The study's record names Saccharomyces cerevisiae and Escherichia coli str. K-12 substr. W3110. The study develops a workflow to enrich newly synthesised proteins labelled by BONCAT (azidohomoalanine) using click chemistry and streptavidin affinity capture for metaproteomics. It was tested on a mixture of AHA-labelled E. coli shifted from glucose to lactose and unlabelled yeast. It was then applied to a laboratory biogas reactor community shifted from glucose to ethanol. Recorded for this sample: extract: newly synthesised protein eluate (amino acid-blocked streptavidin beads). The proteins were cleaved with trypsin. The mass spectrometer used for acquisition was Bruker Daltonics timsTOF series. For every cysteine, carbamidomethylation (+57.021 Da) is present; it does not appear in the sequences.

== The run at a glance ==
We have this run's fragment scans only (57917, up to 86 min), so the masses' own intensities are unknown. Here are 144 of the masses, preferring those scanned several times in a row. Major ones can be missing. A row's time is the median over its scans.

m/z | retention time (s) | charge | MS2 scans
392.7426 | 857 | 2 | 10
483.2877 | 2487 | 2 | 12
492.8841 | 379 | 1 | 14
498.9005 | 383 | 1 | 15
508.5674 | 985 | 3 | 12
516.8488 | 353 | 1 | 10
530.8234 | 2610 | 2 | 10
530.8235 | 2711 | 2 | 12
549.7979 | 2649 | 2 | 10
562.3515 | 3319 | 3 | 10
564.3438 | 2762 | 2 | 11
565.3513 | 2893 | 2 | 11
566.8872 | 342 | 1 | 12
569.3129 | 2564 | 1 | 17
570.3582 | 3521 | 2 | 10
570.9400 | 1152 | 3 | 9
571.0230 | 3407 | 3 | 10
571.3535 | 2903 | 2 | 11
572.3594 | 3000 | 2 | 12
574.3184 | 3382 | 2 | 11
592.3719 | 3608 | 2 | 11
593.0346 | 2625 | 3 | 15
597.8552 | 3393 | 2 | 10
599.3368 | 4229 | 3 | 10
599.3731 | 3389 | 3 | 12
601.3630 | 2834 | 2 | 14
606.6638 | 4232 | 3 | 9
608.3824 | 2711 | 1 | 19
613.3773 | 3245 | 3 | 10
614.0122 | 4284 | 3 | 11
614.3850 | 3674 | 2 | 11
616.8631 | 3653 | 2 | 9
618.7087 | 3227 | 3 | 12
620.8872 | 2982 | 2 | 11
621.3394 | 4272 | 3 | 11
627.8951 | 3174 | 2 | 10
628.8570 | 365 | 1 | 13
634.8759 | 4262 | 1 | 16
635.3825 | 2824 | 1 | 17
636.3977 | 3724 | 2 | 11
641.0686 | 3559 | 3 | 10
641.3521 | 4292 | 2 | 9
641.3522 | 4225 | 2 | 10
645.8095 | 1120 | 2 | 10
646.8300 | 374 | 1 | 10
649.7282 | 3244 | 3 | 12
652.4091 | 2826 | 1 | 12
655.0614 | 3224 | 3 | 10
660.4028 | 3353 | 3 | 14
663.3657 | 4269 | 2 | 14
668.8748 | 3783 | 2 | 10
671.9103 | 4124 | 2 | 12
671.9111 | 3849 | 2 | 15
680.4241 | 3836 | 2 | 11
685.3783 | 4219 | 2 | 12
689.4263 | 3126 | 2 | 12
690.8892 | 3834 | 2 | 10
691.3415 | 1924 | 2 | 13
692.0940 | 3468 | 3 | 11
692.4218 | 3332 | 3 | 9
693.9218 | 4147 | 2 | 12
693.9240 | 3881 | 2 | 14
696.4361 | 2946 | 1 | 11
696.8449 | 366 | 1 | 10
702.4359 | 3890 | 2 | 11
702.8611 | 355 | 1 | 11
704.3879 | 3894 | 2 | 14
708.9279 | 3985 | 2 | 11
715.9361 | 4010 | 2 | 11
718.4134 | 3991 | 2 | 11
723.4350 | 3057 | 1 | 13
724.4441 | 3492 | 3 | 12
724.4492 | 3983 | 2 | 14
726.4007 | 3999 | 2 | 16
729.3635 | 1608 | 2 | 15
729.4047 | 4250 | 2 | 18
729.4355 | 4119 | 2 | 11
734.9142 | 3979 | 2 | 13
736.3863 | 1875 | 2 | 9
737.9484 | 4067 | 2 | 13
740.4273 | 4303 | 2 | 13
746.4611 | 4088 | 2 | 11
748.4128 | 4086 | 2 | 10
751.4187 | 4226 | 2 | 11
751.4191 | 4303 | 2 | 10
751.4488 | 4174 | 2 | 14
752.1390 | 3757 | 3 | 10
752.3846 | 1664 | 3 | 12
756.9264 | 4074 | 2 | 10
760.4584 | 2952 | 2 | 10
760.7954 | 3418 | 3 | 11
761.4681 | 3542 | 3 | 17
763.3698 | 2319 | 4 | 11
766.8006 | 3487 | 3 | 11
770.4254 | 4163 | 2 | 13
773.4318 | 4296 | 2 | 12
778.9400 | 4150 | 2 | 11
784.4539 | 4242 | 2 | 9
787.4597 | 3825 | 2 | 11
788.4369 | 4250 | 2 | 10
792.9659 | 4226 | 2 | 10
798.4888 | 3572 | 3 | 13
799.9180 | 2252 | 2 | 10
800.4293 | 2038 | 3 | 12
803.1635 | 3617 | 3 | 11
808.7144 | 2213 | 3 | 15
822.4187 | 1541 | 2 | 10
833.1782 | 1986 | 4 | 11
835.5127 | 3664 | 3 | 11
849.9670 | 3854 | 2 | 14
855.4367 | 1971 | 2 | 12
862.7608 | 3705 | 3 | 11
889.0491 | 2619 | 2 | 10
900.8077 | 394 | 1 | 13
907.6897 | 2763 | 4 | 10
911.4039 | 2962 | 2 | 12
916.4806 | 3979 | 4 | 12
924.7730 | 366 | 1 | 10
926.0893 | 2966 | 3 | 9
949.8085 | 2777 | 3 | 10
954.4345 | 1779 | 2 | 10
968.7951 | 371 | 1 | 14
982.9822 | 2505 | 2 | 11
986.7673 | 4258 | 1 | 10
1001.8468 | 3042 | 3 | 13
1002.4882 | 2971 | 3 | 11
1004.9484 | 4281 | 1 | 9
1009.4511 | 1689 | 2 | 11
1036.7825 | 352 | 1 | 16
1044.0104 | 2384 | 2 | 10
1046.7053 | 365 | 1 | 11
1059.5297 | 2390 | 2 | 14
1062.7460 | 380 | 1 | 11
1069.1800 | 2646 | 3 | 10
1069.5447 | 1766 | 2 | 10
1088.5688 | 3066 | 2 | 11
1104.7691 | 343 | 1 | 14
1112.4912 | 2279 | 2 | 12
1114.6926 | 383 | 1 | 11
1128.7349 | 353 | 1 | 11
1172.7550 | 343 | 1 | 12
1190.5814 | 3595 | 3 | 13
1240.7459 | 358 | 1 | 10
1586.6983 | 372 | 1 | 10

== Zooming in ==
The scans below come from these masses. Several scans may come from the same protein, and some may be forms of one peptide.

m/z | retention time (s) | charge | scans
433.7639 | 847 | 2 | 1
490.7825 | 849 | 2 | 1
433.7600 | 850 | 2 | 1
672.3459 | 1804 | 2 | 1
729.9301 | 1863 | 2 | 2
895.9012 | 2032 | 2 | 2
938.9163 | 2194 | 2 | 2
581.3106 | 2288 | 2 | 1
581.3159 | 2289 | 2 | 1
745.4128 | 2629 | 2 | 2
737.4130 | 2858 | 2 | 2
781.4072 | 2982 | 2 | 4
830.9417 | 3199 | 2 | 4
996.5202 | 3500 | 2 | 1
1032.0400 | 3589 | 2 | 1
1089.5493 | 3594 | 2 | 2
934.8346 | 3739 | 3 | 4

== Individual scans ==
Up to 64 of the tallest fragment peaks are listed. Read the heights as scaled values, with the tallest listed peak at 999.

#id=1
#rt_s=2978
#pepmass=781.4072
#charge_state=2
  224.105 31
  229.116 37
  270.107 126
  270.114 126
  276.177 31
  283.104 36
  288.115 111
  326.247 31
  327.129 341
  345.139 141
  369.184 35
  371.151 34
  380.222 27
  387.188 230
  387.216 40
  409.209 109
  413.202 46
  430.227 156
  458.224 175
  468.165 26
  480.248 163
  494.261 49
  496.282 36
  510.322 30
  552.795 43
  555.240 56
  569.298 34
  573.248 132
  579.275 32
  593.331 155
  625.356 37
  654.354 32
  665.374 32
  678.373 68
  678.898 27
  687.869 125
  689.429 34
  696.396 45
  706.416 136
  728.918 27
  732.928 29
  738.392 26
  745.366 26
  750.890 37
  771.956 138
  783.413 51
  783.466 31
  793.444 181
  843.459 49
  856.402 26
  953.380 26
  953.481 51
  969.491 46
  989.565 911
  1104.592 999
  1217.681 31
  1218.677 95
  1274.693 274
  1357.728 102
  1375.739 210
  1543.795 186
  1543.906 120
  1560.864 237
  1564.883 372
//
Explained peaks: y_3 at 409.209; y_4 at 480.248; y_5 at 593.331; y_6 at 706.416; y_7 at 793.444; y_9 at 989.565; y_10 at 1104.592; y_10++ at 552.795; y_11 at 1217.681; y_12 at 1274.693; y_13 at 1375.739; b_3 at 288.115; b_4 at 345.139; b_5 at 458.224; b_6 at 573.248; b_9 at 856.402; b_10 at 969.491; y_13-H2O at 1357.728; b_3-H2O at 270.107; b_4-H2O at 327.129; b_6-H2O at 555.240; a_5 at 430.227; internal ID at 229.116; internal TGID at 387.188
Leading candidate: DATGIDPVSLIAFDK
Match probability: 0.99
From: Large ribosomal subunit protein uL4 (rplD, P60725)

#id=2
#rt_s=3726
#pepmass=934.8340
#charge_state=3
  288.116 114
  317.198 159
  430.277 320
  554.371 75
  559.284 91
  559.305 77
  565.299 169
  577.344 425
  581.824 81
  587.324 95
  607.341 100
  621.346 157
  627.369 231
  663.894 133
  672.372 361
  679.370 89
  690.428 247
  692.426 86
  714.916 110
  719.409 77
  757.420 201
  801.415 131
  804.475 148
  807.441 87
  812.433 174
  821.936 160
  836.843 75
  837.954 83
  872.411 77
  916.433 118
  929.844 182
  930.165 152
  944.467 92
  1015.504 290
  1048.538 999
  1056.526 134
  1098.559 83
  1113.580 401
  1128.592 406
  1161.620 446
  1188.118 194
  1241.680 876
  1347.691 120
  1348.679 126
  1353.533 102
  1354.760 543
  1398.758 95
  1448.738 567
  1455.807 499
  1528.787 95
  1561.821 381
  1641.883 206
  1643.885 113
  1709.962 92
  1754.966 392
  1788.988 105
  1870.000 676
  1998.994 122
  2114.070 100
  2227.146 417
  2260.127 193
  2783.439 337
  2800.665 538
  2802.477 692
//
Explained peaks: y_3 at 317.198; y_4 at 430.277; y_5 at 577.344; y_6 at 690.428; y_7 at 804.475; y_9 at 1048.538; y_10 at 1161.620; y_12 at 1347.691; y_13 at 1448.738; y_14 at 1561.821; y_15++ at 837.954; b_5 at 559.284; b_6 at 672.372; b_7 at 801.415; b_8 at 916.433; b_9 at 1015.504; b_10 at 1128.592; b_11 at 1241.680; b_11++ at 621.346; b_12 at 1354.760; b_13 at 1455.807; b_15 at 1641.883; b_16 at 1754.966; b_17 at 1870.000; b_18 at 1998.994; b_20++ at 1113.580; y_19-NH3 at 2114.070; y_20-NH3 at 2227.146; b_13-H2O++ at 719.409; b_15-H2O++ at 812.433; precursor at 2802.477; internal TGE at 288.116
Leading candidate: LKDMALEDVLIITGELDENLFLAAR
Match probability: 0.99
From: Large ribosomal subunit protein uL4 (rplD, P60725)

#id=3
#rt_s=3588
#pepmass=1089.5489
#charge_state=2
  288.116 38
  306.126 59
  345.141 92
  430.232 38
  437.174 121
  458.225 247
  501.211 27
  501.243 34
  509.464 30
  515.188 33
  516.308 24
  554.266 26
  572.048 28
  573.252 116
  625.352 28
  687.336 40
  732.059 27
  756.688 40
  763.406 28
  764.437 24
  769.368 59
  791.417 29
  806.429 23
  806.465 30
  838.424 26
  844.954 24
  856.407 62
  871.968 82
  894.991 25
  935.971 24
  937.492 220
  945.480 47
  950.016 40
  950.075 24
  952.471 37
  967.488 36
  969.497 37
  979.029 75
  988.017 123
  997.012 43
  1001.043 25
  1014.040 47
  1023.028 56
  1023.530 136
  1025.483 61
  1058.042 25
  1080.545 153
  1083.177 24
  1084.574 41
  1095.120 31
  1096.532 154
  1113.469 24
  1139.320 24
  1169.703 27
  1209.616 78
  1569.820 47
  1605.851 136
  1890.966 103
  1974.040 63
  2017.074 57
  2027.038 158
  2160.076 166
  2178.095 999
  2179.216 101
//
Against scan 1, this peptide measures about 616.28 Da heavier. Shared peaks include scan 1's b_3, b_4, b_5, b_6, b_9 and b_10. Moved by the same mass: that scan's y_3 to 1025.483 (y_9 here), y_4 to 1096.532 (y_10 here), y_5 to 1209.616 (y_11 here), y_9 to 1605.851 (y_15 here), y_12 to 1890.966 (y_18 here).
Explained peaks: y_3 at 306.126; y_4 at 437.174; y_7 at 763.406; y_9 at 1025.483; y_10 at 1096.532; y_11 at 1209.616; y_15 at 1605.851; y_18 at 1890.966; b_3 at 288.116; b_4 at 345.141; b_5 at 458.225; b_6 at 573.252; b_8 at 769.368; b_9 at 856.407; b_10 at 969.497; b_19 at 1974.040; b_20++ at 1023.028; y_18-NH3++ at 937.492; y_19-NH3++ at 988.017; y_20-NH3++ at 1023.530; b_20-H2O at 2027.038; b_20-H2O++ at 1014.040; a_5 at 430.232; precursor-H2O++ at 1080.545; precursor at 2178.095
Leading candidate: DATGIDPVSLIAFDKVVMTAD
Match probability: 0.99
From: Large ribosomal subunit protein uL4 (rplD, P60725)

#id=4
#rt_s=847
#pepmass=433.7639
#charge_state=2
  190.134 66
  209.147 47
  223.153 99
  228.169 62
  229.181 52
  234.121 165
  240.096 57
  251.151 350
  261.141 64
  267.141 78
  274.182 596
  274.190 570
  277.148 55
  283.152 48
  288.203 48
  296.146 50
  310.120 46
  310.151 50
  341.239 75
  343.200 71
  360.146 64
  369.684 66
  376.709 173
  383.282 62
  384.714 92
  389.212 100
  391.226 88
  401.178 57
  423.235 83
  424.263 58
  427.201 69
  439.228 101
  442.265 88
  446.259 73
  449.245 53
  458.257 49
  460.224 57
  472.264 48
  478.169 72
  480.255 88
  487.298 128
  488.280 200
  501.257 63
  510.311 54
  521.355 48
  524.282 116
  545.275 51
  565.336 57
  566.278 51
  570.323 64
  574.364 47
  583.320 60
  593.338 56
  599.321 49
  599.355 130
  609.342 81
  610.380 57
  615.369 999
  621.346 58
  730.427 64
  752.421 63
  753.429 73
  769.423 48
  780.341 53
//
Explained peaks: y_2 at 274.190; y_3 at 389.212; y_4 at 488.280; y_6 at 753.429; b_2 at 251.151; b_5 at 593.338; y_5-NH3 at 599.355; a_2 at 223.153; internal KVDV at 442.265; internal HKVD at 480.255
Leading candidate: LHKVDVR
Match probability: 0.98
From: Large ribosomal subunit protein uL4 (rplD, P60725)

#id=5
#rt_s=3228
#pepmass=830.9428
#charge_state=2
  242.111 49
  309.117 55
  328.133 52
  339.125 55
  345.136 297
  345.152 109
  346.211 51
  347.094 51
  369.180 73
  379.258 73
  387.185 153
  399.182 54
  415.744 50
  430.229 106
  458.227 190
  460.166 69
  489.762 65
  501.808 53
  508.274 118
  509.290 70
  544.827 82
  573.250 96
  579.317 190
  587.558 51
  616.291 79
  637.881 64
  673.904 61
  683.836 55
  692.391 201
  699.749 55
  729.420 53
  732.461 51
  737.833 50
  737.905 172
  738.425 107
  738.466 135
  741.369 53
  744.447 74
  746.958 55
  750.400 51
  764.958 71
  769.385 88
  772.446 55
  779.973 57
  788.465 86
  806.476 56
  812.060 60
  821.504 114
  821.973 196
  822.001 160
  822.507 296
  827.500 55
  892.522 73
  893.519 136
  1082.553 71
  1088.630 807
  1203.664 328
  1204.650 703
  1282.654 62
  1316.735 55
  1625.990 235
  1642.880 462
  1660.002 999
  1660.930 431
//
Compared with scan 1, this peptide measures about 99.07 Da heavier. The peaks in common include scan 1's b_4, b_5 and b_6. Moved by the same mass: scan 1's y_3 to 508.274 (y_4 here), y_4 to 579.317 (y_5 here), y_5 to 692.391 (y_6 here), y_7 to 892.522 (y_8 here), y_9 to 1088.630 (y_10 here).
Explained peaks: y_4 at 508.274; y_5 at 579.317; y_6 at 692.391; y_8 at 892.522; y_10 at 1088.630; y_10++ at 544.827; y_11 at 1203.664; y_12 at 1316.735; y_14++ at 737.905; b_4 at 345.136; b_5 at 458.227; b_6 at 573.250; b_8 at 769.385; b_11 at 1082.553; y_7-NH3 at 788.465; b_13-H2O at 1282.654; a_5 at 430.229; internal TGID at 387.185
Leading candidate: DATGIDPVSLIAFDKV
Match probability: 0.99
From: Large ribosomal subunit protein uL4 (rplD, P60725)

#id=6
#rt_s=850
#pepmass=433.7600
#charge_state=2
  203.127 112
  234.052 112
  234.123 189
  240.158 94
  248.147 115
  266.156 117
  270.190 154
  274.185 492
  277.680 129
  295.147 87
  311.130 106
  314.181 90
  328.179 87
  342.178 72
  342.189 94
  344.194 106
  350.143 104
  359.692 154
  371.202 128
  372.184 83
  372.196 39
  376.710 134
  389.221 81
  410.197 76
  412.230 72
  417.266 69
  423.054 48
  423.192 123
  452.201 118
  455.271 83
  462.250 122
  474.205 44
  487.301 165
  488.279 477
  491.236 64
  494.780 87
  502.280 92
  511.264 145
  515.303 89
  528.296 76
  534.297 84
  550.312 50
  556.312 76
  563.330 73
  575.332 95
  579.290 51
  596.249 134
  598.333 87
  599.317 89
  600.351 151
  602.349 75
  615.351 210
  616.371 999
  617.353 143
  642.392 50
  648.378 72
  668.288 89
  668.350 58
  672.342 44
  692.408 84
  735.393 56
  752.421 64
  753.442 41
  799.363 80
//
The same precursor as scan 4 and at about the same time. Recurring here: that scan's y_2, y_3, y_4 and y_6.
Explained peaks: y_2 at 274.185; y_3 at 389.221; y_4 at 488.279; y_5 at 616.371; y_6 at 753.442; b_6 at 692.408; y_3-H2O at 371.202; y_3-NH3 at 372.184; b_5-H2O at 575.332
Leading candidate: LHKVDVR
Match probability: 0.99
From: Large ribosomal subunit protein uL4 (rplD, P60725)

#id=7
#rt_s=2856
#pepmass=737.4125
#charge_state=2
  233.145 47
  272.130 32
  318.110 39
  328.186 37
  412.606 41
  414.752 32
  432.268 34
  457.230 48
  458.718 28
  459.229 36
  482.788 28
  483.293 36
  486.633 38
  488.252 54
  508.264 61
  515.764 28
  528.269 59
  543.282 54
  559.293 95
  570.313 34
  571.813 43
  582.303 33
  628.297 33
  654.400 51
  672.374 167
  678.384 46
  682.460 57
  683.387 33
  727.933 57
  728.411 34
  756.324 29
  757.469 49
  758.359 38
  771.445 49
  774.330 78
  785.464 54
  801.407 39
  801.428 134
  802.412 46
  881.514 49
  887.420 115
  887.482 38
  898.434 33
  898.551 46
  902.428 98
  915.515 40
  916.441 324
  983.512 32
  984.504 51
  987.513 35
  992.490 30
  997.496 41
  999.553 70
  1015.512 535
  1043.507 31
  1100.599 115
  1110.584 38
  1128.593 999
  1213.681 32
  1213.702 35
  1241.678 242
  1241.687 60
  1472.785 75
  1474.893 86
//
Relative to scan 2, this peptide measures about 1328.67 Da lighter. The peaks in common include scan 2's b_5, b_6, b_7, b_8, b_9, b_10 and b_11.
Explained peaks: b_4 at 488.252; b_5 at 559.293; b_6 at 672.374; b_7 at 801.407; b_8 at 916.441; b_9 at 1015.512; b_9++ at 508.264; b_10 at 1128.593; b_11 at 1241.678; b_8-H2O at 898.434; b_9-H2O at 997.496; b_10-H2O at 1110.584; a_9 at 987.513; a_10 at 1100.599; a_11 at 1213.681; precursor-H2O++ at 728.411; internal DMA at 318.110; internal DVL at 328.186; internal LEDV at 457.230
Leading candidate: LKDMALEDVLIIT
Match probability: 0.99
From: Large ribosomal subunit protein uL4 (rplD, P60725)

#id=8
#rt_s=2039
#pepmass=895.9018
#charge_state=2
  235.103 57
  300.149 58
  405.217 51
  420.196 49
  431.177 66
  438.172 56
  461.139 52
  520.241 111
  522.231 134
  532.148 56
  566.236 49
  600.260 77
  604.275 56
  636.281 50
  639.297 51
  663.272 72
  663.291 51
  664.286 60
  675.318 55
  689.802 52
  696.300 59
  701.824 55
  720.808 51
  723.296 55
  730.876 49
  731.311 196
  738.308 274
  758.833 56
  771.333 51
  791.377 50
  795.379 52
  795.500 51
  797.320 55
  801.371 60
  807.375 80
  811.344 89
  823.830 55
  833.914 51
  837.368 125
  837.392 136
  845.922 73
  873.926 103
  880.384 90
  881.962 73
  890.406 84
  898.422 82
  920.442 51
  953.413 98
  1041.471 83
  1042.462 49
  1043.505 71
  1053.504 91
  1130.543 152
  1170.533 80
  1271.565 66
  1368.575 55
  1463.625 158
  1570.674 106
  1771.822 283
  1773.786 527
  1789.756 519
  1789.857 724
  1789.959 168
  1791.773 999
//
Explained peaks: y_4 at 522.231; y_6 at 738.308; y_7 at 837.368; y_9 at 1041.471; y_10 at 1170.533; y_11 at 1271.565; y_11++ at 636.281; b_4 at 405.217; b_5 at 520.241; b_10 at 1053.504; y_12-H2O at 1368.575; y_13-NH3++ at 720.808
Leading candidate: AVYADTEGFVSEMDTR
Match probability: 0.90
From: Thymidine phosphorylase (deoA, Q8XB35)

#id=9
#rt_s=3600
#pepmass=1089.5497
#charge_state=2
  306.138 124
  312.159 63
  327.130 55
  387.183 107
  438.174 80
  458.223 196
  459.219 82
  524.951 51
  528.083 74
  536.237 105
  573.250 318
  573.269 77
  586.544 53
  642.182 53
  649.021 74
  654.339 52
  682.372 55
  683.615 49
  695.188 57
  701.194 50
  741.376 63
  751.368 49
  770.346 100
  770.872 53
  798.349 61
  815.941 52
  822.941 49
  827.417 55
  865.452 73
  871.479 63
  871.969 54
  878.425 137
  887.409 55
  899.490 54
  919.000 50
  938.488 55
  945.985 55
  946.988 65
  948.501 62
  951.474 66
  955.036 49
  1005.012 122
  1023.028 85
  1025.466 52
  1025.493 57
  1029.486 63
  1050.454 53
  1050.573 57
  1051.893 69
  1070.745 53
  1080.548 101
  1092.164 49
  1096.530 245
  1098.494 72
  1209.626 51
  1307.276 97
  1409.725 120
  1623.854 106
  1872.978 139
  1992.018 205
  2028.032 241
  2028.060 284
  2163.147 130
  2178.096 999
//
The same precursor as scan 3 and at about the same time. Recurring here: scan 3's b_5, b_6, b_20++, y_9, y_10 and y_11.
Explained peaks: y_5 at 536.237; y_8 at 878.425; y_9 at 1025.493; y_10 at 1096.530; y_11 at 1209.626; y_13 at 1409.725; y_18++ at 945.985; y_19 at 1992.018; b_5 at 458.223; b_6 at 573.250; b_17++ at 871.479; b_18 at 1872.978; b_20++ at 1023.028; b_4-H2O at 327.130; b_8-H2O at 751.368; b_10-H2O at 951.474; b_20-NH3 at 2028.032; precursor-H2O++ at 1080.548; precursor at 2178.096; internal TGID at 387.183
Leading candidate: DATGIDPVSLIAFDKVVMTAD
Match probability: 0.99
From: Large ribosomal subunit protein uL4 (rplD, P60725)

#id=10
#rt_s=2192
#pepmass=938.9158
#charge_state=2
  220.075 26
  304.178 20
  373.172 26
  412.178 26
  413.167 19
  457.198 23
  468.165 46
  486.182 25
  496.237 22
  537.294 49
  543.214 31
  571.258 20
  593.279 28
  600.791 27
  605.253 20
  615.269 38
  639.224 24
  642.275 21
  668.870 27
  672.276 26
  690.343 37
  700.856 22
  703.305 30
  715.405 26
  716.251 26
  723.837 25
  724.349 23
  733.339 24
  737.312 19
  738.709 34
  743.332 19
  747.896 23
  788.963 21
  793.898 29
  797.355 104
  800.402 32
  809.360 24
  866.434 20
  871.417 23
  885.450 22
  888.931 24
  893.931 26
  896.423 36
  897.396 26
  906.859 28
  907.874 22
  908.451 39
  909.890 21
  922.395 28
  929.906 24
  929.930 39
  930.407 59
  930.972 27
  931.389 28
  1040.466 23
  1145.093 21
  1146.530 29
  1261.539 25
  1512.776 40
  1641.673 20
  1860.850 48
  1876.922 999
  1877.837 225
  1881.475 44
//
Explained peaks: y_5 at 593.279; y_7 at 797.355; y_8 at 896.423; y_10 at 1146.530; y_11 at 1261.539; b_5-NH3 at 486.182; precursor-H2O++ at 929.906; precursor-NH3++ at 930.407
Leading candidate: QASDTIDYSVGFTDMAR
Match probability: 0.90
From: Thymidine phosphorylase (deoA, Q8XB35)

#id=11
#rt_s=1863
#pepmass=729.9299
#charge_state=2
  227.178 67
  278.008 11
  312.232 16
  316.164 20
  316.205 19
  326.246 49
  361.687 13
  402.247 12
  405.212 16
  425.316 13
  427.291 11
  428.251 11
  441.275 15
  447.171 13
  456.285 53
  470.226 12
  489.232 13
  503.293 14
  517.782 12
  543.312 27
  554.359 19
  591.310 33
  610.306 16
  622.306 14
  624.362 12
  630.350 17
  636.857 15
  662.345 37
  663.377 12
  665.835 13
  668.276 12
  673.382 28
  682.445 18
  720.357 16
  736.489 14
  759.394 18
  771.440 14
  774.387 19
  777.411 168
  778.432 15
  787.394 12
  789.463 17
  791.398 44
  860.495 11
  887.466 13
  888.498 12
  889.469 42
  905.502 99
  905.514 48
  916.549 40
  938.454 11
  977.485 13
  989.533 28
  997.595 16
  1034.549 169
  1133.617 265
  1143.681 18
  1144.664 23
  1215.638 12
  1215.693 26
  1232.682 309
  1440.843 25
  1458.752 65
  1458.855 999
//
Explained peaks: y_5 at 543.312; y_6 at 630.350; y_7 at 777.411; y_8 at 905.514; y_9 at 1034.549; y_9++ at 517.782; y_10 at 1133.617; y_11 at 1232.682; y_12++ at 673.382; b_2 at 227.178; b_3 at 326.246; b_4 at 425.316; b_5 at 554.359; b_6 at 682.445; b_8 at 916.549; b_10 at 1144.664; b_11 at 1215.693; y_7-H2O at 759.394; y_8-NH3 at 888.498; y_11-NH3 at 1215.638; b_9-H2O at 997.595; precursor at 1458.855; internal EKF at 405.212
Leading candidate: LIVVEKFSVEAPK
Match probability: 0.99
From: Large ribosomal subunit protein uL4 (rplD, P60725)

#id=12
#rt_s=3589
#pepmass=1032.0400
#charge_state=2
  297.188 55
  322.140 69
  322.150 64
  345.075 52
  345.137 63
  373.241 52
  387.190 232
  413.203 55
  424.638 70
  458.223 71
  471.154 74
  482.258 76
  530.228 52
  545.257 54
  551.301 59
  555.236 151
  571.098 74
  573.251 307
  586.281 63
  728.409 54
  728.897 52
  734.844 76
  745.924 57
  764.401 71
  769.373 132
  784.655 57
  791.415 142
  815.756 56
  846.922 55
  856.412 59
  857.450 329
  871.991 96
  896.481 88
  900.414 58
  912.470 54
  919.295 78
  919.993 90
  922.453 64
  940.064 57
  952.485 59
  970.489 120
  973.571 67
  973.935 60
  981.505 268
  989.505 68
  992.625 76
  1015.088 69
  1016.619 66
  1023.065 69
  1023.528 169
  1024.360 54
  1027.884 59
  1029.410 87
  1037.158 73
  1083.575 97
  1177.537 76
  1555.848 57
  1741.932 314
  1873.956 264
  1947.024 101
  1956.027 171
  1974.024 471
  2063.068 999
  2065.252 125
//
Relative to scan 3, this peptide measures about 115.02 Da lighter. The peaks in common include that scan's b_4, b_5, b_6, b_8 and b_19. Moved by the same mass: scan 3's y_10 to 981.505 (y_9 here).
Explained peaks: y_3 at 322.140; y_9 at 981.505; y_14++ at 745.924; b_4 at 345.137; b_5 at 458.223; b_6 at 573.251; b_8 at 769.373; b_17 at 1741.932; b_19 at 1974.024; b_6-H2O at 555.236; b_19-H2O at 1956.027; a_6 at 545.257; precursor-NH3++ at 1023.528; precursor at 2063.068; internal TGID at 387.190
Leading candidate: DATGIDPVSLIAFDKVVMTA
Match probability: 0.90
From: Large ribosomal subunit protein uL4 (rplD, P60725)

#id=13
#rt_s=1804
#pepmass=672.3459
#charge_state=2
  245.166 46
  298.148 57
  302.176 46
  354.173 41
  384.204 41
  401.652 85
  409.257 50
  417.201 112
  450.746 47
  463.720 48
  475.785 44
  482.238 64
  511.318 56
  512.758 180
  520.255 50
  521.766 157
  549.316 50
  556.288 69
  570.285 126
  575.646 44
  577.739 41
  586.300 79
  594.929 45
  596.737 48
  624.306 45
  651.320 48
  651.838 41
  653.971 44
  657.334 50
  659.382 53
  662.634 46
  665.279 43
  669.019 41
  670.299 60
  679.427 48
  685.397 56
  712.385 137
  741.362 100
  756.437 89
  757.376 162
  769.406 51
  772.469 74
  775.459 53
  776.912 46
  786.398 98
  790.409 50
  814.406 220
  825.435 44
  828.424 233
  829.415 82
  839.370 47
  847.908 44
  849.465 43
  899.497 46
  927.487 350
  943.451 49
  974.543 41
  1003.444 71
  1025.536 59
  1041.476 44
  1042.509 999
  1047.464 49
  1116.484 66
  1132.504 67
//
Explained peaks: y_3 at 302.176; y_4 at 417.201; b_7 at 757.376; b_8 at 814.406; b_9 at 927.487; b_10 at 1042.509; b_10++ at 521.766; b_11++ at 570.285; y_11-H2O++ at 556.288; b_10-H2O++ at 512.758; a_9 at 899.497
Leading candidate: VDVRDATGIDPVS
Match probability: 0.60
From: Large ribosomal subunit protein uL4 (rplD, P60725), if the peptide is right

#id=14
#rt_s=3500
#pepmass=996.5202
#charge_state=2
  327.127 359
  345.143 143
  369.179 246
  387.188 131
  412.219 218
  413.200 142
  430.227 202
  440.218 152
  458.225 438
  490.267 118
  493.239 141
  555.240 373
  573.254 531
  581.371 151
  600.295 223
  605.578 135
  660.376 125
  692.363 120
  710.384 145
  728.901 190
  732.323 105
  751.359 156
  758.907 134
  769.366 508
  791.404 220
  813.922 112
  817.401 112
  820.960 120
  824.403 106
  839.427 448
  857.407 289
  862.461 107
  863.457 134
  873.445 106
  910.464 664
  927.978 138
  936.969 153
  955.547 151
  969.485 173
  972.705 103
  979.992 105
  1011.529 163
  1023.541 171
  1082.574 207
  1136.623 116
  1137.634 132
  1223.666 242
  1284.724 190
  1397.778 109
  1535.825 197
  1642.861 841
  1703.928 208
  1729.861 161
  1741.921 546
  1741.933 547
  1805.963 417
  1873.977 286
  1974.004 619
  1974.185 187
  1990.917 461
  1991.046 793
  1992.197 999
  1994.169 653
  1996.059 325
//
Compared with scan 12, this peptide measures about 71.04 Da lighter. The peaks in common include that scan's b_4, b_5, b_6, b_8 and b_17. Moved by the same mass: scan 12's y_9 to 910.464 (y_8 here).
Explained peaks: y_6 at 692.363; y_7 at 839.427; y_8 at 910.464; y_9 at 1023.541; y_10 at 1136.623; y_11 at 1223.666; y_17 at 1805.963; b_4 at 345.143; b_5 at 458.225; b_6 at 573.254; b_8 at 769.366; b_10 at 969.485; b_11 at 1082.574; b_16 at 1642.861; b_17 at 1741.933; y_14-H2O++ at 758.907; b_4-H2O at 327.127; b_5-H2O at 440.218; b_6-H2O at 555.240; b_8-H2O at 751.359; b_17-H2O++ at 862.461; b_18-H2O++ at 927.978; a_5 at 430.227; internal TGID at 387.188; internal FDKV at 490.267; y_10 iso1 at 1137.634
Leading candidate: DATGIDPVSLIAFDKVVMT
Match probability: 0.99
From: Large ribosomal subunit protein uL4 (rplD, P60725)

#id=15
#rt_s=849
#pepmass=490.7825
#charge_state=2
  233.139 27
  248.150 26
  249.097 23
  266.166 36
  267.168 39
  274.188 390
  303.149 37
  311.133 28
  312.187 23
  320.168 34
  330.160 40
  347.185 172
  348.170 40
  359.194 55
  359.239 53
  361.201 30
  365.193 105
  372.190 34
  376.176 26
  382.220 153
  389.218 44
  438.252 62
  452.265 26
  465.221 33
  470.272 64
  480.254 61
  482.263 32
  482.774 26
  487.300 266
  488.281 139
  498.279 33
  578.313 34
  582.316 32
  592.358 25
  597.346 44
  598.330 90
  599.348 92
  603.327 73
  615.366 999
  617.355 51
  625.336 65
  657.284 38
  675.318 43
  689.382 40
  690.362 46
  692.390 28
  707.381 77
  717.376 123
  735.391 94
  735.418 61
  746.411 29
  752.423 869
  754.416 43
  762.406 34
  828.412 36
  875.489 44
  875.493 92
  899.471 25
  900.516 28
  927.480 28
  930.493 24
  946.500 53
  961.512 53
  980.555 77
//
Against scan 4, the neutral mass is about 114.04 Da heavier. Shared peaks include that scan's y_2, y_3 and y_4. Moved by the same mass: scan 4's b_2 to 365.193 (b_3 here), b_5 to 707.381 (b_6 here).
Explained peaks: y_2 at 274.188; y_3 at 389.218; y_4 at 488.281; b_3 at 365.193; b_5 at 592.358; b_6 at 707.381; y_3-NH3 at 372.190; y_4-H2O at 470.272; y_5-NH3 at 599.348; y_6-H2O at 735.418; b_3-H2O at 347.185; b_3-NH3 at 348.170; b_6-H2O at 689.382; b_6-NH3 at 690.362; precursor-NH3++ at 482.263; internal HKVD at 480.254
Leading candidate: NLHKVDVR
Match probability: 0.95
From: Large ribosomal subunit protein uL4 (rplD, P60725)

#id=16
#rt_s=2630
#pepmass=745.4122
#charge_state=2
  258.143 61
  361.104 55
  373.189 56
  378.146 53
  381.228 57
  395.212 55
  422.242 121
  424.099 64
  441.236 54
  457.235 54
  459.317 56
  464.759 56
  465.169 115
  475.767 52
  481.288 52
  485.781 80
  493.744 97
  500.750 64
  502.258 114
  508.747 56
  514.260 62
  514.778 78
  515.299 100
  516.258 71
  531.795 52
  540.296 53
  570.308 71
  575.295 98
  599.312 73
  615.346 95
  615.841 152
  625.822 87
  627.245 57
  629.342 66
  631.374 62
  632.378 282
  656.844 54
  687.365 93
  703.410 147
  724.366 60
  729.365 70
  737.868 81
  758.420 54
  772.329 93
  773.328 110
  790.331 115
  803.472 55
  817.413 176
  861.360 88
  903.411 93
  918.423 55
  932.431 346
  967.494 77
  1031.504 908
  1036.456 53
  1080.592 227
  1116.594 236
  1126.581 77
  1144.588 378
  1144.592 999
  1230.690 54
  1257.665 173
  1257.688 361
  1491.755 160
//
Compared with scan 7, this peptide measures about 16.00 Da heavier. Shifted by that mass, divided by the ion's charge: scan 7's b_5 to 575.295, b_7 to 817.413, b_8 to 932.431, b_9 to 1031.504, b_9++ to 516.258.
Explained peaks: y_4 at 459.317; b_5 at 575.295; b_7 at 817.413; b_8 at 932.431; b_9 at 1031.504; b_9++ at 516.258; b_10 at 1144.592; b_11 at 1257.665; b_11++ at 629.342; b_10-CH4SO at 1080.592; b_10-H2O at 1126.581; a_10 at 1116.594
Leading candidate: LKDM[+15.9949]ALEDVLIIT
Match probability: 0.99
From: Large ribosomal subunit protein uL4 (rplD, P60725)

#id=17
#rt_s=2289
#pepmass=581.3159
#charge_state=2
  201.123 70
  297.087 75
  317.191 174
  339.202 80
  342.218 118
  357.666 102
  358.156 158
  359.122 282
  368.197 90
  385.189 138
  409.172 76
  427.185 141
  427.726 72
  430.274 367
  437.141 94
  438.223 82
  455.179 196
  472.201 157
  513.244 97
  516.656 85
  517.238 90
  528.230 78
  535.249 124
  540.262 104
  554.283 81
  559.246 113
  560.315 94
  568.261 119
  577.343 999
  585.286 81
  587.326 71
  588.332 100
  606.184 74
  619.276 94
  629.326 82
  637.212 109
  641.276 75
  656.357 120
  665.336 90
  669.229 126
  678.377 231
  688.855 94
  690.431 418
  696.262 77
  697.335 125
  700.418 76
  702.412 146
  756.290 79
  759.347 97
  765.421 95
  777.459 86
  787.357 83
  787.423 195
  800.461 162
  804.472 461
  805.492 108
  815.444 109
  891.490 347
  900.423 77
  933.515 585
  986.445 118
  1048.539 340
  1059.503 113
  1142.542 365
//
Against scan 2, the neutral mass is about 1640.86 Da lighter. The peaks in common include that scan's y_3, y_4, y_5, y_6, y_7 and y_9.
Explained peaks: y_3 at 317.191; y_4 at 430.274; y_5 at 577.343; y_6 at 690.431; y_7 at 804.472; y_8 at 933.515; y_9 at 1048.539; b_3 at 358.156; b_4 at 472.201; b_5 at 585.286; y_5-NH3 at 560.315; b_4-NH3 at 455.179; b_5-NH3 at 568.261; a_2 at 201.123
Leading candidate: LDENLFLAAR
Match probability: 0.99
From: Large ribosomal subunit protein uL4 (rplD, P60725)

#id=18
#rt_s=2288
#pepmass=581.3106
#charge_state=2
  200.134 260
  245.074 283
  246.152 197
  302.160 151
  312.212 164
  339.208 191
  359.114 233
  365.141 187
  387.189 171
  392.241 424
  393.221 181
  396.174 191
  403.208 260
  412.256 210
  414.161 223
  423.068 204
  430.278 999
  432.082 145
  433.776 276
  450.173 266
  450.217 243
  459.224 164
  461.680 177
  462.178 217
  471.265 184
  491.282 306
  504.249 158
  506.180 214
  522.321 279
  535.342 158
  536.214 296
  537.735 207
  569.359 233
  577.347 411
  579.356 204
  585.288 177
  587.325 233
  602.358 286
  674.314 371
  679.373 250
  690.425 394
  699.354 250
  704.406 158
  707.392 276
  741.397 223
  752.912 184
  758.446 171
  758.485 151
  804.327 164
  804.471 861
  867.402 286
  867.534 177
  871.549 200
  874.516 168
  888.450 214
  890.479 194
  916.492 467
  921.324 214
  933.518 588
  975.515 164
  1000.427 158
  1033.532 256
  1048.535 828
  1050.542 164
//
Same precursor as scan 17 and at about the same time. The peaks in common include scan 17's b_5, y_4, y_5, y_6, y_7, y_8 and y_9.
Explained peaks: y_2 at 246.152; y_4 at 430.278; y_5 at 577.347; y_6 at 690.425; y_7 at 804.471; y_8 at 933.518; y_9 at 1048.535; b_5 at 585.288; b_8 at 916.492; internal ENLF at 504.249
Leading candidate: LDENLFLAAR
Match probability: 0.90
From: Large ribosomal subunit protein uL4 (rplD, P60725)

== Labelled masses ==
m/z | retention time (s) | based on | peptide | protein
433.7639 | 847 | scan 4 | LHKVDVR | rplD
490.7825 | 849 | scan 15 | NLHKVDVR | rplD
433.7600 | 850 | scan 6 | LHKVDVR | rplD
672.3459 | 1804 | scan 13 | VDVRDATGIDPVS (uncertain) | rplD, if the peptide is right
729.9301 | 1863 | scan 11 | LIVVEKFSVEAPK | rplD
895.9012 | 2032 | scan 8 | AVYADTEGFVSEMDTR | deoA
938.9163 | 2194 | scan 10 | QASDTIDYSVGFTDMAR | deoA
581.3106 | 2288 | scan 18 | LDENLFLAAR | rplD
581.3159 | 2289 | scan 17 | LDENLFLAAR | rplD
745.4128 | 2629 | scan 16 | LKDM[+15.9949]ALEDVLIIT | rplD
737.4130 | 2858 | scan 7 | LKDMALEDVLIIT | rplD
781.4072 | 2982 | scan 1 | DATGIDPVSLIAFDK | rplD
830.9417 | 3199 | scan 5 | DATGIDPVSLIAFDKV | rplD
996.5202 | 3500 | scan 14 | DATGIDPVSLIAFDKVVMT | rplD
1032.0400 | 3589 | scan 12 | DATGIDPVSLIAFDKVVMTA | rplD
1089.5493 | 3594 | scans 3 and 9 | DATGIDPVSLIAFDKVVMTAD | rplD
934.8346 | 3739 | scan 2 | LKDMALEDVLIITGELDENLFLAAR | rplD

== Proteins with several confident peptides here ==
- Scans 1, 2, 3, 4, 5, 6, 7, 9, 11, 12, 14, 15, 16, 17 and 18: 11 peptides of Large ribosomal subunit protein uL4 (rplD, P60725). These scans cover residues 118-130 and 138-191 of its 201 residues. Scan 13 may belong here too.
- Scans 8 and 10: 2 peptides of Thymidine phosphorylase (deoA, Q8XB35). These scans cover residues 342-357 and 372-388 of its 440 residues.